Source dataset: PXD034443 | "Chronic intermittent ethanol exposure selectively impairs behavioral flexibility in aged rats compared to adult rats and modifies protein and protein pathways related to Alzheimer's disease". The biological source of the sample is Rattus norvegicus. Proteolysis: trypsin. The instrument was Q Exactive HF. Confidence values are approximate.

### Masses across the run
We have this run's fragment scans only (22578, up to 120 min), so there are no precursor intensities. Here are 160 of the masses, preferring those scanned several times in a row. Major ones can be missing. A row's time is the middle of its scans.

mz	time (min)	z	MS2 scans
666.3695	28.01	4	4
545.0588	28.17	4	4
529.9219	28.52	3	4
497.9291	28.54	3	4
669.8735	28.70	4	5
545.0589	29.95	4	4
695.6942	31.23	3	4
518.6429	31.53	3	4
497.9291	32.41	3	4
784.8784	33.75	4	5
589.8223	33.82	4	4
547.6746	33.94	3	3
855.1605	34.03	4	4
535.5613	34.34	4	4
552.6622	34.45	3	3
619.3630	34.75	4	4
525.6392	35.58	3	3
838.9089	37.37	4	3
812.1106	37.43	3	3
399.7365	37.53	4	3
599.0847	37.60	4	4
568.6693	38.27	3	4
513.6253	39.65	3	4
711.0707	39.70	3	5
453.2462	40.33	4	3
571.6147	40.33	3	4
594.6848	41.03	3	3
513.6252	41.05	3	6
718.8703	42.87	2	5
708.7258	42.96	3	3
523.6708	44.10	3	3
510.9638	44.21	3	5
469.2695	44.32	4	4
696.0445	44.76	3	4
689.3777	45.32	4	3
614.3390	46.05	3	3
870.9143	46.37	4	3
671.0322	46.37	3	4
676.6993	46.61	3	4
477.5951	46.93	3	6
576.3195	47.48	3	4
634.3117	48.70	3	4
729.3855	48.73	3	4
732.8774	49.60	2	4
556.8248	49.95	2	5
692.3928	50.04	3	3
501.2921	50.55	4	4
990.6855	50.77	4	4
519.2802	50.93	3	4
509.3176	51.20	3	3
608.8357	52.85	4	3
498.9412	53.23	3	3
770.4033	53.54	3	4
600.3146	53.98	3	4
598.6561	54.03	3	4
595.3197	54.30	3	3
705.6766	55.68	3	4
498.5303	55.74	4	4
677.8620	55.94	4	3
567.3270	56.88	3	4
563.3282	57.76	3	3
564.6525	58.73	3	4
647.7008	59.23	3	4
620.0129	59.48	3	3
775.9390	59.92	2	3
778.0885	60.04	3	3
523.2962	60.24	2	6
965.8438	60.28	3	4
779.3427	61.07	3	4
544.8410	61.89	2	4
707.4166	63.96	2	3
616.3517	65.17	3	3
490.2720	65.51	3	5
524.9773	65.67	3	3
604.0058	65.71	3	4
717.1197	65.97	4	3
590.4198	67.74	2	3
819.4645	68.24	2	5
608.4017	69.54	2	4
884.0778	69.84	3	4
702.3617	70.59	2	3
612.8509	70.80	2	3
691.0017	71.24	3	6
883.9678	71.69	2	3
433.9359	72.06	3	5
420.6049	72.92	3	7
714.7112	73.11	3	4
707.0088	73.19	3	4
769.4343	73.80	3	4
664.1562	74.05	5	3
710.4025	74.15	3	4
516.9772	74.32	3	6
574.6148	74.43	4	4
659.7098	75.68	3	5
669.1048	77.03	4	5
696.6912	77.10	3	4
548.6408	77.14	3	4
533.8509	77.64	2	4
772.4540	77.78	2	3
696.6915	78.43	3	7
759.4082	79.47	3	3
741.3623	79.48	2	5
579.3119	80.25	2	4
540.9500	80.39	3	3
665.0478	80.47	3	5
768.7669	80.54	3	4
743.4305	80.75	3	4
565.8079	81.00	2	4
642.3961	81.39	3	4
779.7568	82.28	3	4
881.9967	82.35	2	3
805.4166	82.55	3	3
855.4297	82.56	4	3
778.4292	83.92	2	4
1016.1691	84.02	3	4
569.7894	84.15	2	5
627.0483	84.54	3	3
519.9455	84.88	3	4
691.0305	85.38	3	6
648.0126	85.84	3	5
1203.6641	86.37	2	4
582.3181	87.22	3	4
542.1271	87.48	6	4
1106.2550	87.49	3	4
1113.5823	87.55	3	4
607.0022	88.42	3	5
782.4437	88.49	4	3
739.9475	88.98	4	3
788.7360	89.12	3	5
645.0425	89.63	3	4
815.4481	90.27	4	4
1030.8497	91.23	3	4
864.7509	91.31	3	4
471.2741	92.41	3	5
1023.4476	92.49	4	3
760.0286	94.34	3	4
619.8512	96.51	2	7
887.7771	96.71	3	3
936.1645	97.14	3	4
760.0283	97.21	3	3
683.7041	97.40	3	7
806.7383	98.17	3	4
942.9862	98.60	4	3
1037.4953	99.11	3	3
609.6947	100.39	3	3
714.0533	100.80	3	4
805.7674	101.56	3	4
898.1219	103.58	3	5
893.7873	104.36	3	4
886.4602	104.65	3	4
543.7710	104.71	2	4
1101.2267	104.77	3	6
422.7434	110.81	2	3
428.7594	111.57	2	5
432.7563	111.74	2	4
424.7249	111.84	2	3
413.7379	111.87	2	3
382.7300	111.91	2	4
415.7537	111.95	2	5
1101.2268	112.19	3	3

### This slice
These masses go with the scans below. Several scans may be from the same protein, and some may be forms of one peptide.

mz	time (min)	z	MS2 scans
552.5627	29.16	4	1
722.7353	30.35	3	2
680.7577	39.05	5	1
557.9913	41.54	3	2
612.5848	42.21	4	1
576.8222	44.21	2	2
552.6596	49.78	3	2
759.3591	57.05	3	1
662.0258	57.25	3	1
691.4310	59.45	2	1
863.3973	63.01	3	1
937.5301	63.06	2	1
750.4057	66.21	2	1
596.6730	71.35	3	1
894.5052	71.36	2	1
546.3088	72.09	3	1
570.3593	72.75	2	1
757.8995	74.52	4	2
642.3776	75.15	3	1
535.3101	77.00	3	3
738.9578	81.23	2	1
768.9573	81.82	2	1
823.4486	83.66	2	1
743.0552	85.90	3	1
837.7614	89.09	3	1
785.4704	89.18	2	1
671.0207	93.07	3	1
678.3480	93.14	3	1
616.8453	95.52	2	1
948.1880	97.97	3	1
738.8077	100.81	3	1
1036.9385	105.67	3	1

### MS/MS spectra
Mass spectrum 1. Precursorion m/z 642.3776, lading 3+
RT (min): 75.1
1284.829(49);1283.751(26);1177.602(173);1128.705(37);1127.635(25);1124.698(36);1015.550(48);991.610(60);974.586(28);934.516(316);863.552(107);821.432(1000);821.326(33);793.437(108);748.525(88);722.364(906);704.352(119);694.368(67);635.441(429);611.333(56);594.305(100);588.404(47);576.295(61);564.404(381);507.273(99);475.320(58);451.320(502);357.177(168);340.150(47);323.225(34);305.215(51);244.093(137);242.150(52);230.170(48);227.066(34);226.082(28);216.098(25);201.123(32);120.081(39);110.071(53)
Call: (+304.21)-SDSQVIQDIALK(+304.21)
Match confidence: 99%
Peak labels: internal-SQ 216.10; internal-IQ 242.15; internal-QD 244.09; cleaved tag 305.22; internal-IQD 357.18; y1 451.32; b2 507.27; y2 564.40; b3-H2O 576.30; b3 594.31; y3 635.44; a4 694.37; b4-H2O 704.35; b4 722.36; y4 748.53; a5 793.44; b5 821.43; y5 863.55; b6 934.52; y6-NH3 974.59; y6 991.61; b8 1177.60

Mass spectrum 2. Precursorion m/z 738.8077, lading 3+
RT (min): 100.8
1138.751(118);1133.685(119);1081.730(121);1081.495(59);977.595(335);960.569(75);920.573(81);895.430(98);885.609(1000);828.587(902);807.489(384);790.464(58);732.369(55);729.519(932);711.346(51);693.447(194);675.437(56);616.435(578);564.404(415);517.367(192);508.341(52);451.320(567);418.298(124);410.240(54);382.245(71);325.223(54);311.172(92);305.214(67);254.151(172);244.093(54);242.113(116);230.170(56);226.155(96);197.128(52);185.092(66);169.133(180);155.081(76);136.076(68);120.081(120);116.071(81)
Call: (+304.21)-LVVLVGPVGVGLNELK(+304.21)
Match confidence: 99%
Peak labels: internal-GP 155.08; internal-PV-CO 169.13; internal-PV 197.13; internal-NE 244.09; internal-VGP 254.15; cleaved tag 305.21; internal-GPVG 311.17; internal-PVGVG 410.24; b1 418.30; y1 451.32; b2 517.37; y2 564.40; b3 616.44; y3-H2O 675.44; y3 693.45; b4 729.52; y4-NH3 790.46; y4 807.49; b5 828.59; b6 885.61; y5 920.57; y6-NH3 960.57; y6 977.60; b8 1081.73; y8 1133.69; b9 1138.75

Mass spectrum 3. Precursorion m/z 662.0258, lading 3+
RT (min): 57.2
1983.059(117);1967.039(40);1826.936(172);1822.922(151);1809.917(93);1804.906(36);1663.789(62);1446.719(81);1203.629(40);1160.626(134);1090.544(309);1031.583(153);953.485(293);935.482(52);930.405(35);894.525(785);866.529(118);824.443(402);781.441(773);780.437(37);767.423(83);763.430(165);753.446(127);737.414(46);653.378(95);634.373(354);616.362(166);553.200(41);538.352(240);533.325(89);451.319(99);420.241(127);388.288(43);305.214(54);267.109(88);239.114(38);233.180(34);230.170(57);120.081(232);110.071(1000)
Call: (+304.21)-DLTFLHEGNDSK(+304.21)
Match confidence: 99%
Peak labels: imm. H 110.07; imm. F 120.08; internal-HE-CO 239.11; internal-HE 267.11; cleaved tag 305.21; b1 420.24; y1 451.32; b2 533.33; y2 538.35; b3-H2O 616.36; b3 634.37; y3 653.38; a4 753.45; b4-H2O 763.43; y4 767.42; b4 781.44; y5 824.44; a5 866.53; b5 894.53; y6-H2O 935.48; y6 953.49; b6 1031.58; y7 1090.54; b7 1160.63; y8 1203.63; b10 1446.72

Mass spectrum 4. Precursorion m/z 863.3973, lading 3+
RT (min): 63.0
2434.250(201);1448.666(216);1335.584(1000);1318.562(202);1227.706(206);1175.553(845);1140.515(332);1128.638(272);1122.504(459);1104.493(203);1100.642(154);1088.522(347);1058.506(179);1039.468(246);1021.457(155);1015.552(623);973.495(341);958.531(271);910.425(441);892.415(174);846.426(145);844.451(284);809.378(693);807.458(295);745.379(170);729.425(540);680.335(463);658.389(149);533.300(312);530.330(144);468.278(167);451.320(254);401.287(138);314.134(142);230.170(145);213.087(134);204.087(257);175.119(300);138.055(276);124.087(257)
Call: (+304.21)-NNM(+15.99)ETETLC(+57.02)SDEDAQELLR
Match confidence: 99%
Peak labels: y1 175.12; y3 401.29; y4 530.33; b2 533.30; y5 658.39; b3 680.34; y6 729.43; b4-CH4SO 745.38; b4 809.38; y7 844.45; b5-CH4SO 846.43; b5-H2O 892.42; b5 910.43; y8 973.50; b6-H2O 1021.46; b6 1039.47; y9 1088.52; b7-H2O 1122.50; b7 1140.52; y10 1175.55; y11-NH3 1318.56; y11 1335.58; y12 1448.67

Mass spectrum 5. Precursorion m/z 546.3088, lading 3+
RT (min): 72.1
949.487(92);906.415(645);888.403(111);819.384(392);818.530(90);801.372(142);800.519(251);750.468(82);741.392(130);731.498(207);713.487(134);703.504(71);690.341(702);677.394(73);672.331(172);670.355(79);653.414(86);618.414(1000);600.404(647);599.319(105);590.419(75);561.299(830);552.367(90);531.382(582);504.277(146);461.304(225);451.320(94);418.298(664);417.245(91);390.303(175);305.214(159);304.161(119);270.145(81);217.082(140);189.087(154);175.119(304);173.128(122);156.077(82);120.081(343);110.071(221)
Call: (+304.21)-ILSLSEEGSLER
Match confidence: 99%
Peak labels: y1 175.12; internal-SE-CO 189.09; internal-SE 217.08; y2 304.16; cleaved tag 305.21; a1 390.30; y3 417.25; b1 418.30; y4 504.28; b2 531.38; y5 561.30; a3 590.42; b3-H2O 600.40; b3 618.41; y6-H2O 672.33; y6 690.34; a4 703.50; b4-H2O 713.49; b4 731.50; b5-H2O 800.52; y7-H2O 801.37; b5 818.53; y7 819.38; y8-H2O 888.40; y8 906.42

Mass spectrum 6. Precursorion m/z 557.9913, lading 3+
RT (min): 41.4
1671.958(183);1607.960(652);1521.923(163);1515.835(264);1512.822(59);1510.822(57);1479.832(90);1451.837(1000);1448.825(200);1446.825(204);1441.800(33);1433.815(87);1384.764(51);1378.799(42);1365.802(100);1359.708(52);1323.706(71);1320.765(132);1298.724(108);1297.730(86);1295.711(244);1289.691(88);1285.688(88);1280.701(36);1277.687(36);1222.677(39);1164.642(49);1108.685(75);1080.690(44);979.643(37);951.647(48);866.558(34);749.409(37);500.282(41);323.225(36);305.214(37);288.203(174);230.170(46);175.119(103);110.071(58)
Call: (+304.21)-K(+304.21)ELEM(+15.99)EIR
Match confidence: 90%
Peak labels: y1 175.12; y2 288.20; cleaved tag 305.21; y4-CH4SO 500.28; b2 866.56; a3 951.65; b3 979.64; a4 1080.69; b4 1108.69; b6-CH4SO 1320.77; b6 1384.76; b7-H2O 1479.83; prec 1671.96

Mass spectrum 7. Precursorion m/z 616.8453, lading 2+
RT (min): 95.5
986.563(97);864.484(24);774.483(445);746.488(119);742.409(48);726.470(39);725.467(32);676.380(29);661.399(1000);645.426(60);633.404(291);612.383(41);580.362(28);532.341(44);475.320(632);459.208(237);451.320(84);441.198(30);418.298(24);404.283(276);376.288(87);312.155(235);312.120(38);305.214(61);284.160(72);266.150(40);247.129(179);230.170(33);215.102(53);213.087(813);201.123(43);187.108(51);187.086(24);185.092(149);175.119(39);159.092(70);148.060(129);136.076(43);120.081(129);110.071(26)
Call: (+304.21)-VAWIPDVE
Match confidence: 99%
Peak labels: y1 148.06; imm. W 159.09; internal-PD-CO 185.09; internal-DV-CO 187.11; internal-PD 213.09; internal-DV 215.10; y2 247.13; cleaved tag 305.21; internal-PDV 312.16; a1 376.29; b1 404.28; y4-H2O 441.20; y4 459.21; b2 475.32; a3 633.40; b3 661.40; a4 746.49; b4 774.48; b6 986.56

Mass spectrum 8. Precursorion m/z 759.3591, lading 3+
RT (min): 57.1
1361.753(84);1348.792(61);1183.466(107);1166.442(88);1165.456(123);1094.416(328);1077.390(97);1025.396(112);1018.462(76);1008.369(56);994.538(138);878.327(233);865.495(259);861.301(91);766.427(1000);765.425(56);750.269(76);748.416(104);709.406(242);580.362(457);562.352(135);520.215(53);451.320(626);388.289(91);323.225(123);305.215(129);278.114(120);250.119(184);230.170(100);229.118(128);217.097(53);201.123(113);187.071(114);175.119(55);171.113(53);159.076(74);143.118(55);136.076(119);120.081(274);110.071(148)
Call: NYNQDDQFSAVEVGEEK(+304.21)
Match confidence: 99%
Peak labels: imm. F 120.08; imm. Y 136.08; internal-AV-CO 143.12; internal-SA 159.08; internal-AV 171.11; internal-GE 187.07; internal-VE-CO 201.12; internal-VE 229.12; a2 250.12; b2 278.11; cleaved tag 305.22; y1 451.32; b4 520.22; y2-H2O 562.35; y2 580.36; y3 709.41; y4-H2O 748.42; b6 750.27; y4 766.43; b7-NH3 861.30; y5 865.50; b7 878.33; y6 994.54; b8-NH3 1008.37; b8 1025.40; b9-H2O 1094.42; b10-H2O 1165.46; b10-NH3 1166.44; b10 1183.47

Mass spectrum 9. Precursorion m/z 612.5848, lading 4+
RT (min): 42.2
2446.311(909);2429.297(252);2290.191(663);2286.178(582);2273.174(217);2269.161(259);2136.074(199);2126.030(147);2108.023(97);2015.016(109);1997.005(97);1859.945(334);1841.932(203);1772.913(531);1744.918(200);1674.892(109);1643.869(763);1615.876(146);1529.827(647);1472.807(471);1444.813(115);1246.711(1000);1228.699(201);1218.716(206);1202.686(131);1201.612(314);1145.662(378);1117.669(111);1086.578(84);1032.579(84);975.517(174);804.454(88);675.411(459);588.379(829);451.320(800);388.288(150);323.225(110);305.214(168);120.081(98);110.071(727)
Call: (+304.21)-ERPPTFLTPEGNESHK(+304.21)
Match confidence: 99%
Peak labels: imm. H 110.07; imm. F 120.08; cleaved tag 305.21; y1 451.32; y2 588.38; y3 675.41; y4 804.45; y6 975.52; b6 1032.58; a7 1117.67; b7 1145.66; y8 1201.61; a8 1218.72; b8-H2O 1228.70; b8 1246.71; a10 1444.81; b10 1472.81; b11 1529.83; a12 1615.88; b12 1643.87; a13 1744.92; b13 1772.91; b14-H2O 1841.93; b14 1859.95; b15 1997.01

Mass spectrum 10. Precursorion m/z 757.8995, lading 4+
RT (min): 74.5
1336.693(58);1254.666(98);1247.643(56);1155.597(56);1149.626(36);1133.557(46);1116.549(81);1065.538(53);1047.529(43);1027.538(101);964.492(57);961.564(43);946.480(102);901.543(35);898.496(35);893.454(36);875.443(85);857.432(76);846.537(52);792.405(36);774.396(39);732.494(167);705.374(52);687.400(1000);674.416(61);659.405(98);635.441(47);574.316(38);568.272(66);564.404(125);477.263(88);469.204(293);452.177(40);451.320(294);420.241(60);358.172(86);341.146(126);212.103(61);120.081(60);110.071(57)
Call: (+304.21)-DPSTSTATSLAINTSQGMDGGPAIK(+304.21)
Match confidence: 99%
Peak labels: internal-GGP 212.10; b1 420.24; y1 451.32; y2 564.40; y3 635.44; b4 705.37; y4 732.49; b5-H2O 774.40; b5 792.41; y6 846.54; b6-H2O 875.44; b6 893.45; b7-H2O 946.48; y7 961.56; b7 964.49; b8-H2O 1047.53; b8 1065.54; y9 1149.63; b10-H2O 1247.64; b11 1336.69

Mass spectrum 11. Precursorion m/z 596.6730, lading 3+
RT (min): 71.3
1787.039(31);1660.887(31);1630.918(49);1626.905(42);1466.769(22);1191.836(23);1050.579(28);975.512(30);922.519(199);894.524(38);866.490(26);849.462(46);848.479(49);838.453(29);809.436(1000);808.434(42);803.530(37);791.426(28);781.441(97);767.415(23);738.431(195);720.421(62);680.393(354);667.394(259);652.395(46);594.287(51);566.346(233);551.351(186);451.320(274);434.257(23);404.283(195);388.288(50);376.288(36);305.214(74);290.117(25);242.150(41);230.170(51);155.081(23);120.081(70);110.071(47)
Call: (+304.21)-VFEELQATDK(+304.21)
Match confidence: 99%
Peak labels: imm. F 120.08; internal-LQ 242.15; cleaved tag 305.21; a1 376.29; b1 404.28; y1 451.32; b2 551.35; y2 566.35; a3 652.40; y3 667.39; b3 680.39; y4-H2O 720.42; y4 738.43; a4 781.44; b4-H2O 791.43; b4 809.44; y5-H2O 848.48; y5-NH3 849.46; y5 866.49; a5 894.52; b5 922.52; b6 1050.58

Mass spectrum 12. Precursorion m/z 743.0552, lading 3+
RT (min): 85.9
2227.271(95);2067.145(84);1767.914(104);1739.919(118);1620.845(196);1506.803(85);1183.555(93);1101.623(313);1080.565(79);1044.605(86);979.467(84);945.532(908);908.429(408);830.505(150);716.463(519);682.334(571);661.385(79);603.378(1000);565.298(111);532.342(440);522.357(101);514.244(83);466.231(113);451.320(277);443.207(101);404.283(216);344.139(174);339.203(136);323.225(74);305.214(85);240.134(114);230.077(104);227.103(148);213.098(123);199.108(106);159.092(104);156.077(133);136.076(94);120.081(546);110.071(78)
Call: (+304.21)-VQALNDVGFAPEPAAVMGH
Match confidence: 99%
Peak labels: imm. H 110.07; imm. F 120.08; y1 156.08; internal-PE-CO 199.11; y2 213.10; internal-PE 227.10; internal-ND 230.08; internal-PAA 240.13; cleaved tag 305.21; internal-PAAV 339.20; y3 344.14; b1 404.28; y4 443.21; internal-PEPAA 466.23; y5 514.24; b2 532.34; internal-PEPAAV 565.30; b3 603.38; y7 682.33; b4 716.46; b5 830.51; y9 908.43; b6 945.53; y10 979.47; b7 1044.61; b8 1101.62; y12 1183.56; b15-NH3 1767.91

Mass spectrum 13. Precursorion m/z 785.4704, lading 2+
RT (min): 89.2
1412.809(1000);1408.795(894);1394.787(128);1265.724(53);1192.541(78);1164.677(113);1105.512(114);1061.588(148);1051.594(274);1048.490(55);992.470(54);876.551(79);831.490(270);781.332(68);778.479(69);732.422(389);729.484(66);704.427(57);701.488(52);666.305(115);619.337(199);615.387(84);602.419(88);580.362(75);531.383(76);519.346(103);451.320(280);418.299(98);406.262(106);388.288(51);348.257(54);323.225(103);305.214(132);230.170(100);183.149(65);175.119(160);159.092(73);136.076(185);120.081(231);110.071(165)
Call: (+304.21)-TLPLFYGSIVR
Match confidence: 99%
Peak labels: imm. F 120.08; imm. Y 136.08; y1 175.12; cleaved tag 305.21; b1 406.26; b2 519.35; a4 701.49; b4 729.48; b5 876.55; y9 1051.59; y10 1164.68

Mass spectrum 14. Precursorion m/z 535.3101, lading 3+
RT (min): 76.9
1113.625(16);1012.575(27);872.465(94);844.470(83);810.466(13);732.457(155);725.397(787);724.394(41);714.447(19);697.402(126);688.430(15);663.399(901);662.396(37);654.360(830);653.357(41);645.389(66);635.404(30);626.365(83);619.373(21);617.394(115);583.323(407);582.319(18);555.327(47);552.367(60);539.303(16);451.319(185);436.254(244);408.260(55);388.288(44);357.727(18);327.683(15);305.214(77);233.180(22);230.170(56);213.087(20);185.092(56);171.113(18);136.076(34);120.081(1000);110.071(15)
Call: none found

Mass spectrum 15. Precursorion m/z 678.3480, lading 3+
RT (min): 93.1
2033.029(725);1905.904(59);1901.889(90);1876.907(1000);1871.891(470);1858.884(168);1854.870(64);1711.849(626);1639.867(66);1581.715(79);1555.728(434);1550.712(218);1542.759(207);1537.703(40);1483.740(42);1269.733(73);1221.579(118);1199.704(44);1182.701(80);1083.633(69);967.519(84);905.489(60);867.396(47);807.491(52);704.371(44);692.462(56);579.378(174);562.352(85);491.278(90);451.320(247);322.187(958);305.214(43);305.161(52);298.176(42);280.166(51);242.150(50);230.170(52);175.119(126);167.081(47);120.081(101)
Call: no confident match

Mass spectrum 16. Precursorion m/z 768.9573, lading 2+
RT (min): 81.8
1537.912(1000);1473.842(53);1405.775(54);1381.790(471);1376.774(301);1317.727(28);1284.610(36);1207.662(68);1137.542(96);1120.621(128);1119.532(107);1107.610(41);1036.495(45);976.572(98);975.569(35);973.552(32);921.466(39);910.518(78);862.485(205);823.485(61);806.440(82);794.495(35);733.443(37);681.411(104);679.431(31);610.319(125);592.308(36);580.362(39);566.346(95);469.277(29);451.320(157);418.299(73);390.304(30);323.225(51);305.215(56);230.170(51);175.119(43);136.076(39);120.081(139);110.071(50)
Call: (+304.21)-IFSLAGSAPLTR
Match confidence: 60%
Other contenders: (+304.21)-HSLGGHTLRVR (5%)
Peak labels (top candidate): imm. F 120.08; y1 175.12; cleaved tag 305.22; a1 390.30; b1 418.30; y4-NH3 469.28
Probable second peptide in the scan: (+304.21)-VVTEEIMTTTTITEK(+304.21)/3 at m/z 768.77, with y1 451.32; y2 580.36; y3 681.41; b4 733.44; y4 794.50; b5 862.49; b6 975.57; b8 1207.66

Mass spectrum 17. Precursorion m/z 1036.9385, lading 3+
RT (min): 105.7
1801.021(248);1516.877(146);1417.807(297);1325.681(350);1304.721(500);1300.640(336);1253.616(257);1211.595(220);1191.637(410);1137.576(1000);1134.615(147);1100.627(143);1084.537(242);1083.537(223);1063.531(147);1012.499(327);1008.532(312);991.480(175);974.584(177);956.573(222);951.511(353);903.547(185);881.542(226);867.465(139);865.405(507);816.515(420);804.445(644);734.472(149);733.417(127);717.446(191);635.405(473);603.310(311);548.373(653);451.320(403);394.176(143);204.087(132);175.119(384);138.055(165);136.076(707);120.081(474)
Call: (+304.21)-EIGLVSAC(+57.02)GIIVGNIIGSGIFVSPK(+304.21)
Match confidence: 99%
Peak labels: imm. F 120.08; y1 451.32; y2 548.37; y3 635.41; b4 717.45; y4 734.47; b5 816.52; y5 881.54; b6 903.55; b7-H2O 956.57; b7 974.58; b8 1134.62; b9 1191.64; b10 1304.72; b11 1417.81; b12 1516.88; b15 1801.02

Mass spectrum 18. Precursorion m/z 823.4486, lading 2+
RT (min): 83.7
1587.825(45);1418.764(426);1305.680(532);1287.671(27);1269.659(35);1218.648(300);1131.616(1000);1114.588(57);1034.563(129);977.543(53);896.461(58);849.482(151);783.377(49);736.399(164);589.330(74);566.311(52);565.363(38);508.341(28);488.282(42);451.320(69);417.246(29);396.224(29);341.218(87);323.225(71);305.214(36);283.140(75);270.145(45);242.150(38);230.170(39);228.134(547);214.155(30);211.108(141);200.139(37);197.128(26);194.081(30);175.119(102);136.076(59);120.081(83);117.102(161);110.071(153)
Call: unassigned

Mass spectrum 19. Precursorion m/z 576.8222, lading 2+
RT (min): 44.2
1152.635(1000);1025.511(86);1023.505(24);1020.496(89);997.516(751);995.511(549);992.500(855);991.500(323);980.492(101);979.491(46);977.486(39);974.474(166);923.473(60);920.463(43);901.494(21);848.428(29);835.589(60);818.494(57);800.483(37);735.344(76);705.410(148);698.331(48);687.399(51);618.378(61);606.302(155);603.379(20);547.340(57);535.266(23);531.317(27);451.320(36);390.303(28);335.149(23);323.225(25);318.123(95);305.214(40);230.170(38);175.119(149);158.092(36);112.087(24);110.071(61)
Call: (+304.21)-IEASLC(+57.02)R
Match confidence: 99%
Peak labels: imm. R-NH3 112.09; y1-NH3 158.09; y1 175.12; cleaved tag 305.21; y2-NH3 318.12; y2 335.15; a1 390.30; y4 535.27; b2 547.34; y5 606.30; b3 618.38; b4-H2O 687.40; b4 705.41; y6 735.34; b5-H2O 800.48; b5 818.49; prec 1152.64

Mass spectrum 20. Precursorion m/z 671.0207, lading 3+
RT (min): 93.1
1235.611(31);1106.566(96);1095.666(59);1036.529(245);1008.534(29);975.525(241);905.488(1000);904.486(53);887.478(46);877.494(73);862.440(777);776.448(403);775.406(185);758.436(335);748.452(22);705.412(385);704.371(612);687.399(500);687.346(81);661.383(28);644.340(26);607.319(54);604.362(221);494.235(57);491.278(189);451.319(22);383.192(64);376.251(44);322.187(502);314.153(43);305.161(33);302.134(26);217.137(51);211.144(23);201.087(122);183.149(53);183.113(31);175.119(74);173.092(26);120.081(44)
Call: (+304.21)-ADLTAEMISAPLGDFR
Match confidence: 99%
Peak labels: imm. F 120.08; internal-TA 173.09; y1 175.12; internal-PL-CO 183.15; internal-AE 201.09; internal-PL 211.14; internal-TAE 302.13; y2-NH3 305.16; y2 322.19; b1 376.25; internal-PLGD 383.19; b2 491.28; y4 494.24; b3 604.36; y5 607.32; y6-NH3 687.35; b4-H2O 687.40; y6 704.37; b4 705.41; a5 748.45; b5-H2O 758.44; y7 775.41; b5 776.45; y8 862.44; a6 877.49; b6-H2O 887.48; b6 905.49; y9 975.53; a7 1008.53; b7 1036.53; y10 1106.57; y11 1235.61

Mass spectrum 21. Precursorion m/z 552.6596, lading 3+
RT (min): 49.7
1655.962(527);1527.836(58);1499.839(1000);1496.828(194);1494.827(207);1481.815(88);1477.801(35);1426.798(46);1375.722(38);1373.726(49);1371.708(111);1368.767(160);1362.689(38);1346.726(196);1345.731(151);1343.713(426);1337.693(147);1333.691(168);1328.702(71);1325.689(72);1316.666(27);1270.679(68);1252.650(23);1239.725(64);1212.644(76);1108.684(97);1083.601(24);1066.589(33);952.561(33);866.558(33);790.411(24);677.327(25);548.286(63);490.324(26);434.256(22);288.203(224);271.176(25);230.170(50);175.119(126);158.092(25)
Relative to scan 6, this peptide measures about 16.00 Da lighter. Shared peaks include scan 6's b2, b4, y1 and y2. Shifted by that mass: scan 6's b6 to 1368.77.
Call: (+304.21)-K(+304.21)ELEMEIR
Match confidence: 99%
Peak labels: y1-NH3 158.09; y1 175.12; y2-NH3 271.18; y2 288.20; b3^2 490.32; y4 548.29; y5 677.33; y6 790.41; b2 866.56; b4 1108.68; b5 1239.73; b6 1368.77; prec 1655.96

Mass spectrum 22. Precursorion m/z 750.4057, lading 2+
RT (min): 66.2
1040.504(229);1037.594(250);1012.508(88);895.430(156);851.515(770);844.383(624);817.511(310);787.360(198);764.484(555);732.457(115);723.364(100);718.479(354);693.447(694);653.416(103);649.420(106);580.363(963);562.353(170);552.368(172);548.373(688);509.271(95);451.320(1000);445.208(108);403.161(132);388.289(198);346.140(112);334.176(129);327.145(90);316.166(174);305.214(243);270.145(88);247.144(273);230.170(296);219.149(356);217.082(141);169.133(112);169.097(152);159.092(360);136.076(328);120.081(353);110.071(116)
Call: VFSEWSAIEK(+304.21)
Match confidence: 99%
Peak labels: imm. F 120.08; imm. W 159.09; internal-SE 217.08; a2 219.15; b2 247.14; cleaved tag 305.21; b3-H2O 316.17; b3 334.18; internal-SEW 403.16; b4-H2O 445.21; y1 451.32; y2-H2O 562.35; y2 580.36; y3 693.45; y4 764.48; y5 851.52; y6 1037.59

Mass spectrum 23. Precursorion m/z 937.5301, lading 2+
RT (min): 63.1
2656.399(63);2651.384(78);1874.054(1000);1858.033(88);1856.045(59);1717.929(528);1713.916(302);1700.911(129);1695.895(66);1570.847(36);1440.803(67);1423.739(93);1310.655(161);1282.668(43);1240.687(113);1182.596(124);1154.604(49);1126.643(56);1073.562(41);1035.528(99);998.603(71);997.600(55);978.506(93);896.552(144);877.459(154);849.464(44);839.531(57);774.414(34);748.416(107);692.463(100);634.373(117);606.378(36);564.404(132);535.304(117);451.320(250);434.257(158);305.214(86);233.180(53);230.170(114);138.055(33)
Call: (+304.21)-ETVNETGFQLK(+304.21)
Match confidence: 99%
Peak labels: cleaved tag 305.21; b1 434.26; y1 451.32; b2 535.30; y2 564.40; a3 606.38; b3 634.37; y3 692.46; b4 748.42; y4 839.53; a5 849.46; b5 877.46; y5 896.55; b6 978.51; y6 997.60; b7 1035.53; y7 1126.64; a8 1154.60; b8 1182.60; y8 1240.69; a9 1282.67; b9 1310.66; b10 1423.74; y10 1440.80; prec 1874.05

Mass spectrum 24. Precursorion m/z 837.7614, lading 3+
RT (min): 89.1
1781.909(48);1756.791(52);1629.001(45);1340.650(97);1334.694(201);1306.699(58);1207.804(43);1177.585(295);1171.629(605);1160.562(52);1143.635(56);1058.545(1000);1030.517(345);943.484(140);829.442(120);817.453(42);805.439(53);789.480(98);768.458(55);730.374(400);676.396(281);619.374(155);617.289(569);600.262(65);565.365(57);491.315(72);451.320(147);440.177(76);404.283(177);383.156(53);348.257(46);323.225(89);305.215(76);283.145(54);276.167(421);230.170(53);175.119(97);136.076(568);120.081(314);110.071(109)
Call: (+304.21)-VSQGLN(-17.03)GDLYFSNVLPEDTR
Match confidence: 70%
Peak labels: imm. F 120.08; imm. Y 136.08; y1 175.12; y2 276.17; cleaved tag 305.22; internal-LN(-17.03)GD 383.16; b1 404.28; b2 491.32; y5-NH3 600.26; y5 617.29; b3 619.37; b4 676.40; y6 730.37; b5 789.48; y7 829.44; y8 943.48; y9 1030.52; b8 1058.55; a9 1143.64; y10-NH3 1160.56; b9 1171.63; y10 1177.59; a10 1306.70; b10 1334.69; y11 1340.65; b14 1781.91

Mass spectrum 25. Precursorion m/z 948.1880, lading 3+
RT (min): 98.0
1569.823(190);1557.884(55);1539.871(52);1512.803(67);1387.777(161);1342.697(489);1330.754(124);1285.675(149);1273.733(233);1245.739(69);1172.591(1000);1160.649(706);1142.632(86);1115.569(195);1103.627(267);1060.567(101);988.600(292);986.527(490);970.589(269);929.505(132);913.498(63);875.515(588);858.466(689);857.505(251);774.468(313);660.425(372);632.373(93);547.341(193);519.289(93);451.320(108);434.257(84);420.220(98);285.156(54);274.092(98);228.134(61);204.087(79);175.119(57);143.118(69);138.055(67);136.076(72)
Call: (+304.21)-EIINTIDGIGGLGIGEGAPEIVTGSR
Match confidence: 99%
Peak labels: y1 175.12; internal-IN 228.13; internal-GIGG 285.16; y4 420.22; b1 434.26; y5 519.29; b2 547.34; y6 632.37; b3 660.43; b4 774.47; b5-H2O 857.51; y8 858.47; b5 875.52; y9 929.51; b6-H2O 970.59; y10 986.53; b6 988.60; b7 1103.63; y11 1115.57; b8-H2O 1142.63; b8 1160.65; y12 1172.59; a9 1245.74; b9 1273.73; y13 1285.68; b10 1330.75; y14 1342.70; b11 1387.78; y16 1512.80; b13-H2O 1539.87; b13 1557.88; y17 1569.82

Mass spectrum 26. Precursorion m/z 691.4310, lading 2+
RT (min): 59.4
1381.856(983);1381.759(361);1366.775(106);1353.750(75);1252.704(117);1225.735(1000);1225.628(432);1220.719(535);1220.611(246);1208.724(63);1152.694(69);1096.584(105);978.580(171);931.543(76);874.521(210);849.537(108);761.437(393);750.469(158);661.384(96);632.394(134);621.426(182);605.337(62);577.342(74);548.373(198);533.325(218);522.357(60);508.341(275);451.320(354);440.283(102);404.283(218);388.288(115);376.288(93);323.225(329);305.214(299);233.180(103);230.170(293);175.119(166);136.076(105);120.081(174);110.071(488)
Call: (+304.21)-VEVEIGK(+304.21)
Match confidence: 98%
Peak labels: cleaved tag 305.21; a1 376.29; b1 404.28; y1 451.32; y2 508.34; b2 533.33; y3 621.43; b3 632.39; y4 750.47; b4 761.44; y5 849.54; b5 874.52; b6 931.54; y6 978.58; prec 1381.86

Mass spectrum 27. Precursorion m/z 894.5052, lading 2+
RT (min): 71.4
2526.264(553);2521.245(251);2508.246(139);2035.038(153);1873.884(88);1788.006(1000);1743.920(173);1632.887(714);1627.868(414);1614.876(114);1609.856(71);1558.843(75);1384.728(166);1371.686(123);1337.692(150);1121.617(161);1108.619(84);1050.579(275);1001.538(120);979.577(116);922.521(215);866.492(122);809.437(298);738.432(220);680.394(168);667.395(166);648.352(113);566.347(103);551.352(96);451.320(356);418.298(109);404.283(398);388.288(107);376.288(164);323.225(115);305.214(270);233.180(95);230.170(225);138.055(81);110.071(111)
The same neutral mass as scan 11, in a different charge state and at about the same time. The peaks in common include scan 11's b4, b5, b6, y1, y2, y3, y4 and y5.
Call: (+304.21)-VFEELQATDK(+304.21)
Match confidence: 99%
Peak labels: cleaved tag 305.21; a1 376.29; b1 404.28; y1 451.32; b2 551.35; y2 566.35; y3 667.40; b3 680.39; y4 738.43; b4 809.44; y5 866.49; b5 922.52; y6 979.58; b6 1050.58; y7 1108.62; b7 1121.62; b9 1337.69; y9 1384.73; prec 1788.01

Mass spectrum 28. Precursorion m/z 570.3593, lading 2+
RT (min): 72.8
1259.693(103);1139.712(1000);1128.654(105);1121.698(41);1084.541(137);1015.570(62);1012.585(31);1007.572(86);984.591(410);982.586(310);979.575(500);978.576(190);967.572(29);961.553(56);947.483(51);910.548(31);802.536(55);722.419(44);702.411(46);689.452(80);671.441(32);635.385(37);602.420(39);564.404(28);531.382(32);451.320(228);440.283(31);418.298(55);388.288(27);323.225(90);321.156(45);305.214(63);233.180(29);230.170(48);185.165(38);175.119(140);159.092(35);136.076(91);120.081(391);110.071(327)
Call: (+304.21)-LLASLYR
Match confidence: 85%
Peak labels: imm. Y 136.08; y1 175.12; cleaved tag 305.21; y2-NH3 321.16; b1 418.30; b2 531.38; b3 602.42; b4-H2O 671.44; b4 689.45; y6 722.42; b5 802.54; prec 1139.71

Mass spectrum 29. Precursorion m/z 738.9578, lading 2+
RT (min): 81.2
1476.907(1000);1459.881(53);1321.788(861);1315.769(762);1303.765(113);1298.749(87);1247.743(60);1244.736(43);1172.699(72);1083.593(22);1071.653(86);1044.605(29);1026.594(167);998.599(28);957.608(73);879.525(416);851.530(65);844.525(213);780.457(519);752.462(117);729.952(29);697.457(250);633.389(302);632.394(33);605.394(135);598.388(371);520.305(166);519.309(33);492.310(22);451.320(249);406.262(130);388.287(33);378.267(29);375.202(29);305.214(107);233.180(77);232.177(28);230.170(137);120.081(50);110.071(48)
Call: (+304.21)-TNLFVFK(+304.21)
Match confidence: 80%
Other contenders: (+304.21)-TNIFVFK(+304.21) (20%)
Peak labels (top candidate): imm. F 120.08; cleaved tag 305.21; internal-NLF 375.20; a1 378.27; b1 406.26; y1 451.32; a2 492.31; b2 520.31; y2 598.39; a3 605.39; b3 633.39; y3 697.46; prec-H2O^2 729.95; a4 752.46; b4 780.46; y4 844.53; a5 851.53; b5 879.53; y5 957.61; a6 998.60; b6 1026.59; y6 1071.65; prec 1476.91

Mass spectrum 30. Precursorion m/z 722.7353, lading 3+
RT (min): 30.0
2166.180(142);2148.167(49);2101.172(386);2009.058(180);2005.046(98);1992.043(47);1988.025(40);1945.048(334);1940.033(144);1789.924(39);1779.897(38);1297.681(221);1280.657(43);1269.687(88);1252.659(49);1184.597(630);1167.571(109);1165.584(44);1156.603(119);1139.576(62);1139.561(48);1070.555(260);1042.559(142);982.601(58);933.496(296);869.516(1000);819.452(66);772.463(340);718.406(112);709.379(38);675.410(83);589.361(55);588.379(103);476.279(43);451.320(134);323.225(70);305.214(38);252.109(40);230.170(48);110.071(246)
Call: (+304.21)-GNIETNHNLPPSHK(+304.21)
Match confidence: 99%
Peak labels: imm. H 110.07; internal-NH 252.11; cleaved tag 305.21; y1 451.32; b2 476.28; y2 588.38; b3 589.36; y3 675.41; b4 718.41; y4 772.46; b5 819.45; y5 869.52; b6 933.50; y6 982.60; a7 1042.56; b7 1070.56; a8 1156.60; b8-NH3 1167.57; b8 1184.60; a9 1269.69; b9-NH3 1280.66; b9 1297.68; prec 2166.18

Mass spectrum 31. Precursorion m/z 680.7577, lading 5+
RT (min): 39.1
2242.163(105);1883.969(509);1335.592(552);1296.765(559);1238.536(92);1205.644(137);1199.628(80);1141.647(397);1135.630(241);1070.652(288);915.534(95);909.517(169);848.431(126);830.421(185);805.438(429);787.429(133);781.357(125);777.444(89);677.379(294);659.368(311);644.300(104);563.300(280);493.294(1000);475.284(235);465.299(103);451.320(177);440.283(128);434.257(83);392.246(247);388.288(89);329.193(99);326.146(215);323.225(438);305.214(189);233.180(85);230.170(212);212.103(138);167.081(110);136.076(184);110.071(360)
Call: unassigned

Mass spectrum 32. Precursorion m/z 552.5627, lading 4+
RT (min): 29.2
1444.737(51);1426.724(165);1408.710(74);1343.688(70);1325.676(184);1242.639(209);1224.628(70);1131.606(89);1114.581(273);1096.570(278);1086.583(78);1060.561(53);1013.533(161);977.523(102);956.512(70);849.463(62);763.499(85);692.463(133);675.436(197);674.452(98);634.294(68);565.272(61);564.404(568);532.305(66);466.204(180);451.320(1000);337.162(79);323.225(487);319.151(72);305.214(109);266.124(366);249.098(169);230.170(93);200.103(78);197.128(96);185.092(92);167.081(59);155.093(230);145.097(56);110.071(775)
Call: (+304.21)-HQAEVSGTQTTAQLK(+304.21)
Match confidence: 99%
Peak labels: imm. H 110.07; internal-QA 200.10; cleaved tag 305.21; y1 451.32; y2 564.40; y3-H2O 674.45; y3-NH3 675.44; y3 692.46; y4 763.50; b6 956.51; b7 1013.53; a8 1086.58; b8-H2O 1096.57; b8 1114.58; b9-H2O 1224.63; b9 1242.64; b10-H2O 1325.68; b10 1343.69; b11-H2O 1426.72; b11 1444.74

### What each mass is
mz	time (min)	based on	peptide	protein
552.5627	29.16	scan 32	(+304.21)-HQAEVSGTQTTAQLK(+304.21)	Nrcam
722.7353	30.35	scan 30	(+304.21)-GNIETNHNLPPSHK(+304.21)	a variant or close relative of Idh3g
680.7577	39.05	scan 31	no label	-
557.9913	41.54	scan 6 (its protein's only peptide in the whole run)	(+304.21)-K(+304.21)ELEM(+15.99)EIR	Iqca1 (rests on one peptide)
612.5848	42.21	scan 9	(+304.21)-ERPPTFLTPEGNESHK(+304.21)	Nrcam
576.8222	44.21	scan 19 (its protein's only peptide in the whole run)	(+304.21)-IEASLC(+57.02)R	Gng3 (rests on one peptide)
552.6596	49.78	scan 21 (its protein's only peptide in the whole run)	(+304.21)-K(+304.21)ELEMEIR	Iqca1 (rests on one peptide)
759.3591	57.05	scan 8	NYNQDDQFSAVEVGEEK(+304.21)	Zfyve9
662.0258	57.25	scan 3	(+304.21)-DLTFLHEGNDSK(+304.21)	Rapgef2
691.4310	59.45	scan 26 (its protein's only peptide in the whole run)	(+304.21)-VEVEIGK(+304.21)	Il1rl1 (rests on one peptide)
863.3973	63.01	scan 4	(+304.21)-NNM(+15.99)ETETLC(+57.02)SDEDAQELLR	Rapgef2
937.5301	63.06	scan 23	(+304.21)-ETVNETGFQLK(+304.21)	Snx4
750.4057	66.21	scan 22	VFSEWSAIEK(+304.21)	Snx4
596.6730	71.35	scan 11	(+304.21)-VFEELQATDK(+304.21)	Nup107
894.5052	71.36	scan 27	(+304.21)-VFEELQATDK(+304.21)	Nup107
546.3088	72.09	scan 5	(+304.21)-ILSLSEEGSLER	Rapgef2
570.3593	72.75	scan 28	(+304.21)-LLASLYR	Nup107
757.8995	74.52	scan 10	(+304.21)-DPSTSTATSLAINTSQGMDGGPAIK(+304.21)	Zfyve9
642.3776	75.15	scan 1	(+304.21)-SDSQVIQDIALK(+304.21)	Dennd10
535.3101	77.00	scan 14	no label	-
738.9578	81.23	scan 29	(+304.21)-TNLFVFK(+304.21) (I or L uncertain)	Rapgef2
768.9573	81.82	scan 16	(+304.21)-IFSLAGSAPLTR (uncertain)	Zfyve9, if the peptide is right
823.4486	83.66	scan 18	no label	-
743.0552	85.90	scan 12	(+304.21)-VQALNDVGFAPEPAAVMGH	Nrcam
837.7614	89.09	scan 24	(+304.21)-VSQGLN(-17.03)GDLYFSNVLPEDTR (uncertain)	Nrcam, if the peptide is right
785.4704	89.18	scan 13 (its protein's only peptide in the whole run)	(+304.21)-TLPLFYGSIVR	Smchd1 (rests on one peptide)
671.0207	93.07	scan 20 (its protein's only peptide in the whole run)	(+304.21)-ADLTAEMISAPLGDFR	Cdc42ep4 (rests on one peptide)
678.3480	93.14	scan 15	no label	-
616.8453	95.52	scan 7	(+304.21)-VAWIPDVE	Scg2
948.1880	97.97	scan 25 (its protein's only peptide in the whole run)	(+304.21)-EIINTIDGIGGLGIGEGAPEIVTGSR	Dnaaf10 (rests on one peptide)
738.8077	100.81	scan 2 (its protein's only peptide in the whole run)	(+304.21)-LVVLVGPVGVGLNELK(+304.21)	Mpp7 (rests on one peptide)
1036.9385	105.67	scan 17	(+304.21)-EIGLVSAC(+57.02)GIIVGNIIGSGIFVSPK(+304.21)	Slc7a8

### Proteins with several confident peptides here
- Scans 3, 4, 5 and 29: 4 peptides of Rap guanine nucleotide exchange factor 2 (Rapgef2, F1M386). These scans cover residues 465-471, 689-707, 876-887 and 1086-1097 of its 1496 residues.
- Scans 8 and 10: 2 peptides of Zinc finger FYVE domain-containing protein (Zfyve9, A6JYW0). These scans cover residues 119-135 and 255-279 of its 1398 residues. Scan 16 may belong here too.
- Scans 9, 12 and 32: 3 peptides of Neuronal cell adhesion molecule (Nrcam, P97686). These scans cover residues 265-280, 696-710 and 821-839 of its 1214 residues. Scan 24 may belong here too.
- Scans 11, 27 and 28: 2 peptides of Nuclear pore complex protein Nup107 (Nup107, P52590). These scans cover residues 222-228 and 493-502 of its 926 residues.
- Scans 22 and 23: 2 peptides of Sorting nexin-4 (Snx4, A0A8I6AAD8). These scans cover residues 189-199 and 261-270 of its 461 residues.